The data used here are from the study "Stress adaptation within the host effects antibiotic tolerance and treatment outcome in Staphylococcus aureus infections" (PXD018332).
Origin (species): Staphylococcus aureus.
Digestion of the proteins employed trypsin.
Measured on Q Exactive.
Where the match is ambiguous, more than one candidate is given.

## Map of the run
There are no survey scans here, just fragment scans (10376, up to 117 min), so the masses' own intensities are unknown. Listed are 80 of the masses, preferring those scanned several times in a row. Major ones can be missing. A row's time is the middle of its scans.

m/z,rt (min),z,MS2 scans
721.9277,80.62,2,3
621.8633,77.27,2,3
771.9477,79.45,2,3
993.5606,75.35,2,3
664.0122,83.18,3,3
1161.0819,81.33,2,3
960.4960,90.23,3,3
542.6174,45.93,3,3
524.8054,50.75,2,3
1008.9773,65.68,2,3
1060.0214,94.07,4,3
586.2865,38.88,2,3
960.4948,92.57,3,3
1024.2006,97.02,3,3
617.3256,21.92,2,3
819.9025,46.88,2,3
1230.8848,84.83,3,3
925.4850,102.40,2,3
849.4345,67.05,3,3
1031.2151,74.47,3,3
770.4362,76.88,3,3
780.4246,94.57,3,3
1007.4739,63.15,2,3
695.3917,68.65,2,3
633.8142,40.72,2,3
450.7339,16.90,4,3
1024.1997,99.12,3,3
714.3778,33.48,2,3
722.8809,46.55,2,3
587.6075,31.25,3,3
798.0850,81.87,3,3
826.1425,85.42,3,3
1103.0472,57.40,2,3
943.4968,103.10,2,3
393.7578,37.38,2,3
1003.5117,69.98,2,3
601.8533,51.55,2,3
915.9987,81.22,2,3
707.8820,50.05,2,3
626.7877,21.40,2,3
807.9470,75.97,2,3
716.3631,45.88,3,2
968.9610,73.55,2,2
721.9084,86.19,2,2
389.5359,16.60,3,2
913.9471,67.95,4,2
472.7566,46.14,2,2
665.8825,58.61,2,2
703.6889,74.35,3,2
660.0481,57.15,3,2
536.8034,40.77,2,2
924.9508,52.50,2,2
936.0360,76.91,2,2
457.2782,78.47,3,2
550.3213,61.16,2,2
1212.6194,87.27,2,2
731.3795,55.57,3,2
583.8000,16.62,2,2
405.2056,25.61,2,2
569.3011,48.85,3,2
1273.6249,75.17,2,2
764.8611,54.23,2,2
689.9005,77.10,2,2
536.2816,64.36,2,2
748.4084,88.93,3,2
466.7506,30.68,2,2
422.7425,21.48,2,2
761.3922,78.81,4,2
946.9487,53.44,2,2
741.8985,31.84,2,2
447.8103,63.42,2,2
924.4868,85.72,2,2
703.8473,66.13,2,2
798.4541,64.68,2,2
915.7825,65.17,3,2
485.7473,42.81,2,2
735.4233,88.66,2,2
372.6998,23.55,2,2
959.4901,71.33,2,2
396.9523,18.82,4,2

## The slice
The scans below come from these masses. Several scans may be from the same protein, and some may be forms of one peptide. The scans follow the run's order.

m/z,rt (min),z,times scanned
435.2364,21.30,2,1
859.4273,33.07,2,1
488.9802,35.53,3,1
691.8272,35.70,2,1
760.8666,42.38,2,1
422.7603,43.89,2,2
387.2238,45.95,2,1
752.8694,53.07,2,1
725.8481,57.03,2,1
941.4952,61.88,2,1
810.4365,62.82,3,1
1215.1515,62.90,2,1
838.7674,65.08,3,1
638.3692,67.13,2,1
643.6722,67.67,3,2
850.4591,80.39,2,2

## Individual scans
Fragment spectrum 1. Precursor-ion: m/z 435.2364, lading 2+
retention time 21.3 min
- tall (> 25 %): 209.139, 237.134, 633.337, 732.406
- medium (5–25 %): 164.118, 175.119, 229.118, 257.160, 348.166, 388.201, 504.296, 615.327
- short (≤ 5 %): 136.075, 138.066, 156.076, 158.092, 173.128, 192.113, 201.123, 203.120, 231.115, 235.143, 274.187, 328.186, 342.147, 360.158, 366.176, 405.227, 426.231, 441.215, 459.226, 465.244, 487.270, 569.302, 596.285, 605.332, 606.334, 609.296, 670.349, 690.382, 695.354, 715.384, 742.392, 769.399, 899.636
Best hit: HVEVMVR, very strong, 99%
From: DNA-directed RNA polymerase subunit beta' (rpoC, P60284)
Fragment ions:
158.09: y1-NH3+
175.12: y1+
201.12: int(VE-CO)
203.12: int(VM-CO)
209.14: a2+
229.12: int(VE)
231.12: int(VM)
237.13: b2+
257.16: y2-NH3+
274.19: y2+
328.19: int(VEV)
342.15: int(EVM-H2O)
348.17: b3-H2O+
360.16: int(EVM)
366.18: b3+
388.20: y3-NH3+
405.23: y3+
426.23: parent-H2O++
459.23: int(VEVM)
465.24: b4+
487.27: y4-NH3+
504.30: y4+
596.29: b5+
615.33: y5-H2O+
633.34: y5+
695.35: b6+
715.38: y6-NH3+
732.41: y6+

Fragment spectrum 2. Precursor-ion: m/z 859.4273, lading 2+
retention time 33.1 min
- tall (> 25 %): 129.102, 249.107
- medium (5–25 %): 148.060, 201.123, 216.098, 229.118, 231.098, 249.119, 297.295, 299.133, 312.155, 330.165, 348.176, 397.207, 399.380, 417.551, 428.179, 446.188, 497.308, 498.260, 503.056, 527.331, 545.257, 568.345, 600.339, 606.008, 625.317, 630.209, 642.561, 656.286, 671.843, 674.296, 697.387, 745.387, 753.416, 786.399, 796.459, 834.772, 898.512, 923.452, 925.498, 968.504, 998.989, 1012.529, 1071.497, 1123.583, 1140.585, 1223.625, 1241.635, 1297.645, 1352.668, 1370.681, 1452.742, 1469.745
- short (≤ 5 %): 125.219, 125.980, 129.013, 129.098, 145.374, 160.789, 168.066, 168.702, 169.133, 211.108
Best hit: TAKPVAEVESQTEVTE, very strong, 99%
From: DNA-directed RNA polymerase subunit beta' (rpoC, P60284)
Fragment ions:
148.06: y1+
201.12: int(VT)
211.11: int(EV-H2O)
216.10: int(SQ)
229.12: int(EV)
231.10: y2-H2O+
249.11: y2+
330.17: y3-H2O+
348.18: y3+
397.21: int(PVAE)
446.19: int(ESQT)
497.31: b5+
498.26: b10-NH3++
568.35: b6+
625.32: int(PVAEVE)
697.39: b7+
796.46: b8+
925.50: b9+
1012.53: b10+
1140.59: b11+
1223.63: b12-H2O+
1241.64: b12+
1352.67: b13-H2O+
1370.68: b13+
1469.75: b14+

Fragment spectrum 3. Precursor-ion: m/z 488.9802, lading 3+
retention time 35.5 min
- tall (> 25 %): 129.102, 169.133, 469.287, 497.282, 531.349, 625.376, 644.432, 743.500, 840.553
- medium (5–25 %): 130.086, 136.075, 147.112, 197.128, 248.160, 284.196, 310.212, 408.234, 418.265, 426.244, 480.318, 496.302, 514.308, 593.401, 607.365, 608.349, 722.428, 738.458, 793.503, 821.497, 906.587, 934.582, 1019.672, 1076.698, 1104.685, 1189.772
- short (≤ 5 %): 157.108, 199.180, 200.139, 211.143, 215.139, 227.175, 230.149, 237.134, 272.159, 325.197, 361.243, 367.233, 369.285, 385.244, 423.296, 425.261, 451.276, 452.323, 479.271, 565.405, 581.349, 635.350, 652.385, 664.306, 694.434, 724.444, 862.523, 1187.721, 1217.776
Best hit: RPATAKPVLLGITK, very strong, 99%
From: DNA-directed RNA polymerase subunit beta' (rpoC, P60284)
Fragment ions:
129.10: y1-H2O+
130.09: y1-NH3+
147.11: y1+
169.13: int(PV-CO)
197.13: int(PV)
199.18: int(LL-CO)
200.14: int(AK)
215.14: int(IT)
227.18: int(LL)
230.15: y2-H2O+
237.13: b2-NH3+
248.16: y2+
272.16: int(GIT)
284.20: int(LLG)
310.21: int(PVL)
325.20: b3+
361.24: y3+
385.24: int(LGIT)
408.23: b4-H2O+
418.27: y4+
423.30: int(PVLL)
426.24: b4+
469.29: a5+
479.27: b5-H2O+
480.32: int(PVLLG)
497.28: b5+
531.35: y5+
593.40: int(PVLLGI)
607.37: b6-H2O+
608.35: b6-NH3+
625.38: b6+
644.43: y6+
694.43: a7+
722.43: b7+
743.50: y7+
793.50: a8+
821.50: b8+
840.55: y8+
906.59: a9+
934.58: b9+
1076.70: a11+
1104.69: b11+
1189.77: a12+
1217.78: b12+

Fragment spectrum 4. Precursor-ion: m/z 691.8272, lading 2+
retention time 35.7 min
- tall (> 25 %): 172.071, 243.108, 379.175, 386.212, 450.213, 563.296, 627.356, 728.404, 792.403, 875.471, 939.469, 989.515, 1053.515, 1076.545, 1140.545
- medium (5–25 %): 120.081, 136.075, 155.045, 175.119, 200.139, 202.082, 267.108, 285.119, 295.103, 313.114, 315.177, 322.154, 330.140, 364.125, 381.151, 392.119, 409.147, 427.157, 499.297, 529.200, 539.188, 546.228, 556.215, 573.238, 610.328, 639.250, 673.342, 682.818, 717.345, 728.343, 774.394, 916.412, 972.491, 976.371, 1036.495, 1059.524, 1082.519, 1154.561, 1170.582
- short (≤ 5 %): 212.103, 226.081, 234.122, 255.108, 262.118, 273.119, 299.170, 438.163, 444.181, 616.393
Best hit: GNASNFTQLAGM(ox)R, very strong, 99%
From: DNA-directed RNA polymerase subunit beta' (rpoC, P60284)
Fragment ions:
120.08: Imm-F
155.05: b2-NH3+
172.07: b2+
175.12: y1+
202.08: int(SN)
226.08: b3-NH3+
234.12: int(NF-CO)
243.11: b3+
255.11: int(NAS-H2O)
262.12: int(NF)
273.12: int(NAS)
313.11: b4-NH3+
315.18: y3-CH4SO+
322.15: y2+
330.14: b4+
379.18: y3+
386.21: y4-CH4SO+
427.16: b5-NH3+
444.18: b5+
450.21: y4+
499.30: y5-CH4SO+
563.30: y5+
573.24: b6-H2O+
627.36: y6-CH4SO+
682.82: parent-H2O++
728.40: y7-CH4SO+
774.39: y7-H2O+
792.40: y7+
875.47: y8-CH4SO+
916.41: b9-NH3+
939.47: y8+
989.52: y9-CH4SO+
1036.50: y9-NH3+
1053.52: y9+
1076.55: y10-CH4SO+
1140.55: y10+

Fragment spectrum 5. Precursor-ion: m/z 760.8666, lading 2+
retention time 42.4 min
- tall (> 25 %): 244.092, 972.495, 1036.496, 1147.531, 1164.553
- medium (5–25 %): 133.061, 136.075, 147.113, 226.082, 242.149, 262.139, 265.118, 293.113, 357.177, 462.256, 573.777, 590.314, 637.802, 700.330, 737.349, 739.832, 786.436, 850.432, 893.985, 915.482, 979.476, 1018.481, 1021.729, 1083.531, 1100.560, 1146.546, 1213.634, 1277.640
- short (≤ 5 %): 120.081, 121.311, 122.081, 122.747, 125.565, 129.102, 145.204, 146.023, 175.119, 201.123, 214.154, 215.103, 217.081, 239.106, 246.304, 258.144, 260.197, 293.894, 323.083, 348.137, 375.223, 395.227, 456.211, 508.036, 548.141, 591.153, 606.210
Best hit: DQIQGELM(ox)QSLDK, very strong, 99%
From: DNA-directed RNA polymerase subunit beta' (rpoC, P60284)
Fragment ions:
129.10: y1-H2O+
147.11: y1+
201.12: int(SL)
214.15: int(QI-CO)
226.08: b2-H2O+
242.15: int(QI)
244.09: b2+
262.14: y2+
357.18: b3+
375.22: y3+
462.26: y4+
573.78: y10-H2O++
590.31: y5+
737.35: y6+
786.44: y7-CH4SO+
850.43: y7+
915.48: y8-CH4SO+
972.50: y9-CH4SO+
979.48: y8+
1018.48: y9-H2O+
1036.50: y9+
1100.56: y10-CH4SO+
1146.55: y10-H2O+
1147.53: y10-NH3+
1164.55: y10+
1213.63: y11-CH4SO+
1277.64: y11+

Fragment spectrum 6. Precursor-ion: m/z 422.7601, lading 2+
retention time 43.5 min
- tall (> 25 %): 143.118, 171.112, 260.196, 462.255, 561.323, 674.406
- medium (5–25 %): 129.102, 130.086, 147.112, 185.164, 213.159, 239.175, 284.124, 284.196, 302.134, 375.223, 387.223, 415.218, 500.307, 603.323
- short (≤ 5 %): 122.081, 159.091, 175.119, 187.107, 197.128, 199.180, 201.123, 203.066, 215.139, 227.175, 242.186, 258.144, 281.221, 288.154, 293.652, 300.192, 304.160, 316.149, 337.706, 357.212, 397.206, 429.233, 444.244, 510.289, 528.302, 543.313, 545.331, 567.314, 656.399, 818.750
Best hit: GLLVSDIK, very strong, 99%
From: DNA-directed RNA polymerase subunit beta' (rpoC, P60284)
Fragment ions:
129.10: y1-H2O+
130.09: y1-NH3+
143.12: a2+
147.11: y1+
171.11: b2+
185.16: int(LV-CO)
187.11: int(VS)
199.18: int(LL-CO)
203.07: int(SD)
213.16: int(LV)
227.18: int(LL)
242.19: y2-H2O+
260.20: y2+
284.12: int(VSD-H2O)
284.20: b3+
300.19: int(LVS)
302.13: int(VSD)
316.15: int(SDI)
337.71: y6++
357.21: y3-H2O+
375.22: y3+
415.22: int(LVSD)
444.24: y4-H2O+
462.26: y4+
543.31: y5-H2O+
561.32: y5+
567.31: b6-H2O+
656.40: y6-H2O+
674.41: y6+

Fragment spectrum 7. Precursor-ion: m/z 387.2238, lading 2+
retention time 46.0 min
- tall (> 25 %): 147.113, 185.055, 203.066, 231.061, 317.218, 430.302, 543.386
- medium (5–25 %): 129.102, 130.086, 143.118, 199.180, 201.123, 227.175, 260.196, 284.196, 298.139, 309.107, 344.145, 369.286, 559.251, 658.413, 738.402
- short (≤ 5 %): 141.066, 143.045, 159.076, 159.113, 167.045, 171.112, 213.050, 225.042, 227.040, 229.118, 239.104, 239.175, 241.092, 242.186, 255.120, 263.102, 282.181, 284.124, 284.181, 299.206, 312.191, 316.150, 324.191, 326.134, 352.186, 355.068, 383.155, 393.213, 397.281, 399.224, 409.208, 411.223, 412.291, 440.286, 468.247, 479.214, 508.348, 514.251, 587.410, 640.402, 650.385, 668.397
Best hit: DDLLGLK, very strong, 99%
From: DNA-directed RNA polymerase subunit beta' (rpoC, P60284)
Fragment ions:
129.10: y1-H2O+
130.09: y1-NH3+
143.12: int(LG-CO)
147.11: y1+
171.11: int(LG)
199.18: int(LL-CO)
201.12: int(DL-CO)
203.07: a2+
213.05: b2-H2O+
227.18: int(LL)
229.12: int(DL)
231.06: b2+
242.19: y2-H2O+
260.20: y2+
284.20: int(LLG)
299.21: y3-H2O+
316.15: a3+
317.22: y3+
326.13: b3-H2O+
344.15: b3+
397.28: int(LLGL)
399.22: int(DLLG)
412.29: y4-H2O+
430.30: y4+
514.25: b5+
543.39: y5+
640.40: y6-H2O+
658.41: y6+

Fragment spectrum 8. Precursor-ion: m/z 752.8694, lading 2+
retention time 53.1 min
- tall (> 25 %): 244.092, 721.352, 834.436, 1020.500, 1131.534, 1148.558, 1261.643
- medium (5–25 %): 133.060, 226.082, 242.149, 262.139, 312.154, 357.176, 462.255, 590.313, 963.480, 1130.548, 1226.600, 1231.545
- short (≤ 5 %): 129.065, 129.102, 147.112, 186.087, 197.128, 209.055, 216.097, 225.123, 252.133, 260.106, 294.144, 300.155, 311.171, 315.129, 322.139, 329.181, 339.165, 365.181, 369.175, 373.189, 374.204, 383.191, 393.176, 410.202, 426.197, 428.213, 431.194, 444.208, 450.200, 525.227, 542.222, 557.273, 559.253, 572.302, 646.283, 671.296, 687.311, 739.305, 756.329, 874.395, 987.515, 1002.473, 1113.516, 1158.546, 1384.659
Relative to scan 5, the neutral mass is about 15.99 Da lighter. The peaks in common include scan 5's b2+, b3+, y1+, y2+, y4+ and y5+. Shifted by that mass: that scan's y6+ to 721.35, y7+ to 834.44, y8+ to 963.48, y9+ to 1020.50, y10+ to 1148.56.
Best hit: DQIQGELMQSLDK, very strong, 99%
From: DNA-directed RNA polymerase subunit beta' (rpoC, P60284)
Fragment ions:
129.10: y1-H2O+
147.11: y1+
186.09: int(QG)
216.10: a2+
226.08: b2-H2O+
242.15: int(QI)
244.09: b2+
260.11: int(MQ)
262.14: y2+
300.16: int(GEL)
315.13: int(QGE)
329.18: a3+
339.17: b3-H2O+
357.18: b3+
373.19: int(LMQ)
428.21: int(IQGE)
431.19: int(GELM)
444.21: int(QSLD)
462.26: y4+
525.23: b5-NH3+
572.30: y5-H2O+
590.31: y5+
671.30: b6+
721.35: y6+
834.44: y7+
963.48: y8+
1020.50: y9+
1130.55: y10-H2O+
1131.53: y10-NH3+
1148.56: y10+
1261.64: y11+

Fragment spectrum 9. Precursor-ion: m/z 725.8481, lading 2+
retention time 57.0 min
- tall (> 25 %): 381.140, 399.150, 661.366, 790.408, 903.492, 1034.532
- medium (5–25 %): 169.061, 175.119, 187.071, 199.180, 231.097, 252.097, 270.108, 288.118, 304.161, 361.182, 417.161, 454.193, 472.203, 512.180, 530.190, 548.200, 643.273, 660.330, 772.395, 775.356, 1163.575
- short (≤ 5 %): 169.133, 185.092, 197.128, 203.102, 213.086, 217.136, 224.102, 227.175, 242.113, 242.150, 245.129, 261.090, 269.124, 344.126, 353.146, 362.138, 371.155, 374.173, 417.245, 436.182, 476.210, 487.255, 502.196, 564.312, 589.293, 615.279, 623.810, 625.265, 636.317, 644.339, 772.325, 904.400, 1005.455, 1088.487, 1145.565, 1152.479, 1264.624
Best hit: EGTEMIEPFIER, very strong, 99%
From: DNA-directed RNA polymerase subunit beta' (rpoC, P60284)
Fragment ions:
169.06: b2-H2O+
175.12: y1+
187.07: b2+
203.10: int(TE-CO)
213.09: int(TE-H2O)
217.14: int(MI-CO)
231.10: int(TE)
245.13: int(MI)
261.09: int(EM)
270.11: b3-H2O+
288.12: b3+
304.16: y2+
344.13: int(TEM-H2O)
362.14: int(TEM)
374.17: int(EMI)
399.15: b4-H2O+
417.16: b4+
417.25: y3+
487.26: int(IEPF)
530.19: b5-H2O+
548.20: b5+
564.31: y4+
623.81: y10-H2O++
643.27: b6-H2O+
644.34: y5-NH3+
661.37: y5+
772.40: y6-H2O+
790.41: y6+
903.49: y7+
1034.53: y8+
1145.57: y9-H2O+
1163.58: y9+
1264.62: y10+

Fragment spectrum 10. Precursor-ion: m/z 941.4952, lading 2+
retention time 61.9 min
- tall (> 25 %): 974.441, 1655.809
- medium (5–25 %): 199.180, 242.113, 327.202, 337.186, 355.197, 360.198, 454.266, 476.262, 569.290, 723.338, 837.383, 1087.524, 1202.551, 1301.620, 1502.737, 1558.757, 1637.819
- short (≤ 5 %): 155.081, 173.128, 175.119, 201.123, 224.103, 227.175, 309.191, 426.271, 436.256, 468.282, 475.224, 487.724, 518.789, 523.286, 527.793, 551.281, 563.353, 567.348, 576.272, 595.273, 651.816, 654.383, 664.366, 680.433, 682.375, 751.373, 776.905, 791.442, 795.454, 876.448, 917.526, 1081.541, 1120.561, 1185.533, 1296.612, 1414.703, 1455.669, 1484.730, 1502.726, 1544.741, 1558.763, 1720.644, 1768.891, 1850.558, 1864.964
Best hit: LLPGSLVDIHNFTDANR, very strong, 99%
From: DNA-directed RNA polymerase subunit beta' (rpoC, P60284)
Fragment ions:
155.08: int(PG)
173.13: int(SL-CO)
175.12: y1+
199.18: a2+
201.12: int(SL)
224.10: int(PGS-H2O)
227.18: b2+
242.11: int(PGS)
355.20: int(LPGS)
360.20: y3+
454.27: int(PGSLV)
468.28: b5+
475.22: y4+
487.72: y8++
563.35: b6-H2O+
569.29: int(PGSLVD)
576.27: y5+
680.43: b7+
723.34: y6+
751.37: y13++
795.45: b8+
837.38: y7+
974.44: y8+
1087.52: y9+
1185.53: y10-NH3+
1202.55: y10+
1301.62: y11+
1414.70: y12+
1558.76: y14+
1655.81: y15+
1768.89: y16+

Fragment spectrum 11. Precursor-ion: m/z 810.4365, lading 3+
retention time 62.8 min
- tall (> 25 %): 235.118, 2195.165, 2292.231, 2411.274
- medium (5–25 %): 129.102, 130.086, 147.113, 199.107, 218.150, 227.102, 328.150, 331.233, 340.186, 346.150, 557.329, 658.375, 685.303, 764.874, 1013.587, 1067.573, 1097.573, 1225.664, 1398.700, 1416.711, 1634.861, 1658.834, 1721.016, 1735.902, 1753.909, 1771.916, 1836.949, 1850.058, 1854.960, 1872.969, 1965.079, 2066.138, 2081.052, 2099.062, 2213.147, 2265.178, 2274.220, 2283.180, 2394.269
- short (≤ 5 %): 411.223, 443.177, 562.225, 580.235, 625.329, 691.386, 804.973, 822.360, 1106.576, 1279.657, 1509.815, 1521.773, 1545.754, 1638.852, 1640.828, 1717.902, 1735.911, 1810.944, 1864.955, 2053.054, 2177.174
Best hit: HPETDEIIIRPDELITPEIAK, very strong, 99%
From: DNA-directed RNA polymerase subunit beta' (rpoC, P60284)
Fragment ions:
129.10: y1-H2O+
130.09: y1-NH3+
147.11: y1+
199.11: int(TP)
218.15: y2+
227.10: int(PE)
235.12: b2+
328.15: int(PET)
331.23: y3+
340.19: int(PEI)
346.15: b3-H2O+
411.22: int(PEIA)
443.18: int(PETD)
557.33: y5+
562.23: b5-H2O+
580.24: b5+
658.38: y6+
685.30: int(PETDEI)
691.39: y12++
822.36: b7+
1013.59: y9+
1097.57: b19-H2O++
1106.58: b19++
1225.66: y11+
1398.70: b12-H2O+
1416.71: b12+
1545.75: b13+
1640.83: b14-H2O+
1658.83: b14+
1721.02: y15+
1753.91: b15-H2O+
1771.92: b15+
1850.06: y16+
1854.96: b16-H2O+
1872.97: b16+
1965.08: y17+
2066.14: y18+
2081.05: b18-H2O+
2099.06: b18+
2177.17: y19-H2O+
2195.17: y19+
2265.18: b20-H2O+
2274.22: y20-H2O+
2283.18: b20+
2292.23: y20+

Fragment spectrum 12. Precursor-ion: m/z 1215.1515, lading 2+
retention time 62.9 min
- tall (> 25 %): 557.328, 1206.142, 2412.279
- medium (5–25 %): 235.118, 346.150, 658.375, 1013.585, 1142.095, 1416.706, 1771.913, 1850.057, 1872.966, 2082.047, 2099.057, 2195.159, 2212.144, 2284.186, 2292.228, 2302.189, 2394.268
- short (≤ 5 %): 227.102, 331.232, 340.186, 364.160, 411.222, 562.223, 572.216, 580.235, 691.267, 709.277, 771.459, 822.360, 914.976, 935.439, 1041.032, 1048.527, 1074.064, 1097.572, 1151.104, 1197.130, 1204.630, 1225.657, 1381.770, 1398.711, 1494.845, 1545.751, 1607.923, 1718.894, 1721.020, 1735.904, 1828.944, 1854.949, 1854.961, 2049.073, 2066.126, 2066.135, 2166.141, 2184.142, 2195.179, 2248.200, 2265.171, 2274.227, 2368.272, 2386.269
The same neutral mass as scan 11, at another charge and at about the same time. Recurring here: scan 11's y6+, y9+, y11+, y15+, y16+, y18+, y19+ and y20+.
Best hit: HPETDEIIIRPDELITPEIAK, very strong, 99%
From: DNA-directed RNA polymerase subunit beta' (rpoC, P60284)
Fragment ions:
227.10: int(PE)
235.12: b2+
331.23: y3+
340.19: int(PEI)
346.15: b3-H2O+
364.16: b3+
411.22: int(PEIA)
557.33: y5+
562.22: b5-H2O+
572.22: int(PETDE)
580.24: b5+
658.38: y6+
691.27: b6-H2O+
709.28: b6+
771.46: y7+
822.36: b7+
935.44: b8+
1013.59: y9+
1041.03: b18-H2O++
1048.53: b9+
1097.57: b19-H2O++
1142.10: b20++
1204.63: b10+
1206.14: parent-H2O++
1225.66: y11+
1381.77: y12+
1416.71: b12+
1494.85: y13+
1545.75: b13+
1607.92: y14+
1721.02: y15+
1771.91: b15+
1850.06: y16+
1854.96: b16-H2O+
1872.97: b16+
2066.14: y18+
2082.05: b18-NH3+
2099.06: b18+
2184.14: a19+
2195.18: y19+
2212.14: b19+
2265.17: b20-H2O+
2274.23: y20-H2O+
2292.23: y20+

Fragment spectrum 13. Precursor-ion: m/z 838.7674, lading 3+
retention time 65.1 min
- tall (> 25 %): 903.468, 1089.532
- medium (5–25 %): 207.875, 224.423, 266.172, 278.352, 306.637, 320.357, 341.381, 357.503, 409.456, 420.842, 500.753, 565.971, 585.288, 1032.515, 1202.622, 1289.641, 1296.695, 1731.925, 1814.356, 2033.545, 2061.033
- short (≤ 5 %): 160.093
Best hit: VEVGEAVGTIAAQSIGEPGTQLTMR, strong, 90%
From: DNA-directed RNA polymerase subunit beta' (rpoC, P60284)
Fragment ions:
585.29: b6+
903.47: y8+
1032.52: y9+
1089.53: y10+
1202.62: y11+
1289.64: y12+

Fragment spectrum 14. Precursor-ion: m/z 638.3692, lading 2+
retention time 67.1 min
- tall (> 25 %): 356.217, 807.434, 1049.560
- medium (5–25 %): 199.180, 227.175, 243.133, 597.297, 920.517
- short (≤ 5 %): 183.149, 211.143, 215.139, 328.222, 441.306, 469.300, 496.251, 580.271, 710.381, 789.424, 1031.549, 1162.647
Best hit: IIELPITSSFR, very strong, 99%
From: DNA-directed RNA polymerase subunit beta' (rpoC, P60284)
Fragment ions:
183.15: int(LP-CO)
199.18: a2+
211.14: int(LP)
215.14: int(IT)
227.18: b2+
243.13: int(IE)
328.22: a3+
356.22: b3+
441.31: a4+
469.30: b4+
496.25: y4+
580.27: y5-NH3+
597.30: y5+
710.38: y6+
789.42: y7-H2O+
807.43: y7+
920.52: y8+
1031.55: y9-H2O+
1049.56: y9+
1162.65: y10+

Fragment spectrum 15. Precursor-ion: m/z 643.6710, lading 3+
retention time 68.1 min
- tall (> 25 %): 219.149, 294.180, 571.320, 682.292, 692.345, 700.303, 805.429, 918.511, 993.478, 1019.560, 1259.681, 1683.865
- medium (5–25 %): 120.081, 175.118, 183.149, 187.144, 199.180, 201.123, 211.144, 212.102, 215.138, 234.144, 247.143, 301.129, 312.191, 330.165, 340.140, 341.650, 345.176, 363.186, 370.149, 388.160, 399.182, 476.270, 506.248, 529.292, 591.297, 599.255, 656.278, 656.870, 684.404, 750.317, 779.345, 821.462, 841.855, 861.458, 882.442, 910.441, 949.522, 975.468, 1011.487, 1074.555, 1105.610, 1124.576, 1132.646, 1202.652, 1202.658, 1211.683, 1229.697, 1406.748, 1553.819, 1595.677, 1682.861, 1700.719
Best hit: HYSPNTPLTIITDIESK, very strong, 99%
From: Threonylcarbamoyl-AMP synthase (CV021_10190, A0A7Z1N2I6)
Fragment ions:
183.15: int(PL-CO)
187.14: int(LT-CO)
211.14: int(PL)
212.10: int(PN)
215.14: int(LT)
234.14: y2+
294.18: int(TPL-H2O)
301.13: b2+
312.19: int(TPL)
330.17: int(ITD)
341.65: b6-H2O++
345.18: y3-H2O+
363.19: y3+
370.15: b3-H2O+
388.16: b3+
399.18: b7++
476.27: y4+
506.25: b9++
591.30: y5+
599.26: b5+
656.87: y12-H2O++
682.29: b6-H2O+
692.35: y6+
700.30: b6+
779.35: b7-H2O+
805.43: y7+
882.44: a8+
910.44: b8+
918.51: y8+
993.48: b9-H2O+
1011.49: b9+
1019.56: y9+
1124.58: b10+
1132.65: y10+
1211.68: y11-H2O+
1229.70: y11+

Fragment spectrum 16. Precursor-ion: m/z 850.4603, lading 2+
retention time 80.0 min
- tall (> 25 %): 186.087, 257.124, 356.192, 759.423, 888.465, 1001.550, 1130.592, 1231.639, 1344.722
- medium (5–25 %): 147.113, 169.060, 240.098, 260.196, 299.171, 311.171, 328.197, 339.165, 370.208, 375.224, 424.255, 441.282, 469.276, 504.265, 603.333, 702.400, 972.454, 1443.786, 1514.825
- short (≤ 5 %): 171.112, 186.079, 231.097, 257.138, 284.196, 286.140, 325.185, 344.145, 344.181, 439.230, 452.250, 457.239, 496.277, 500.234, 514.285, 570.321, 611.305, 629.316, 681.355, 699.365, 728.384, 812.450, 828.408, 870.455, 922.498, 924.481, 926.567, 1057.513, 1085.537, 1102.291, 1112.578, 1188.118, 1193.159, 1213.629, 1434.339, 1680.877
Best hit: GQAVITEIEGVVEDIK, very strong, 99%
From: DNA-directed RNA polymerase subunit beta' (rpoC, P60284)
Fragment ions:
147.11: y1+
169.06: b2-NH3+
171.11: int(AV)
186.09: b2+
231.10: int(TE)
240.10: b3-NH3+
257.12: b3+
260.20: y2+
284.20: int(AVI)
286.14: int(EGV)
299.17: int(QAV)
328.20: a4+
339.17: b4-NH3+
344.15: int(VED)
344.18: int(ITE)
356.19: b4+
375.22: y3+
441.28: a5+
452.25: b5-NH3+
469.28: b5+
504.27: y4+
570.32: b6+
603.33: y5+
681.36: b7-H2O+
699.37: b7+
702.40: y6+
759.42: y7+
812.45: b8+
870.46: y8-H2O+
888.47: y8+
1001.55: y9+
1112.58: y10-H2O+
1130.59: y10+
1213.63: y11-H2O+
1231.64: y11+
1344.72: y12+
1443.79: y13+
1514.83: y14+

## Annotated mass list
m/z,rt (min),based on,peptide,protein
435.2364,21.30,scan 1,HVEVMVR,rpoC
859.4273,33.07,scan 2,TAKPVAEVESQTEVTE,rpoC
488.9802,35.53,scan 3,RPATAKPVLLGITK,rpoC
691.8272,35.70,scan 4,GNASNFTQLAGM(ox)R,rpoC
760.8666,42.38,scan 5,DQIQGELM(ox)QSLDK,rpoC
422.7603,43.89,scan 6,GLLVSDIK,rpoC
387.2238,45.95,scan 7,DDLLGLK,rpoC
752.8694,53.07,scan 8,DQIQGELMQSLDK,rpoC
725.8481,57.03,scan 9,EGTEMIEPFIER,rpoC
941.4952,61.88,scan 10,LLPGSLVDIHNFTDANR,rpoC
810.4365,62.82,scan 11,HPETDEIIIRPDELITPEIAK,rpoC
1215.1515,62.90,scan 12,HPETDEIIIRPDELITPEIAK,rpoC
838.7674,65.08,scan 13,VEVGEAVGTIAAQSIGEPGTQLTMR,rpoC
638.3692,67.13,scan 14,IIELPITSSFR,rpoC
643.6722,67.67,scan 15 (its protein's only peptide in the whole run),HYSPNTPLTIITDIESK,Threonylcarbamoyl-AMP synthase (A0A7Z1N2I6) (rests on one peptide)
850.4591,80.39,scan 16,GQAVITEIEGVVEDIK,rpoC

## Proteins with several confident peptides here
- Scans 1, 2, 3, 4, 5, 6, 7, 8, 9, 10, 11, 12, 13, 14 and 16: 13 peptides of DNA-directed RNA polymerase subunit beta' (rpoC, P60284). These scans cover residues 714-726, 740-752, 762-772, 827-846, 858-878, 917-941, 971-986, 1070-1076, 1092-1108, 1116-1129, 1160-1166 and 1192-1207 of its 1207 residues.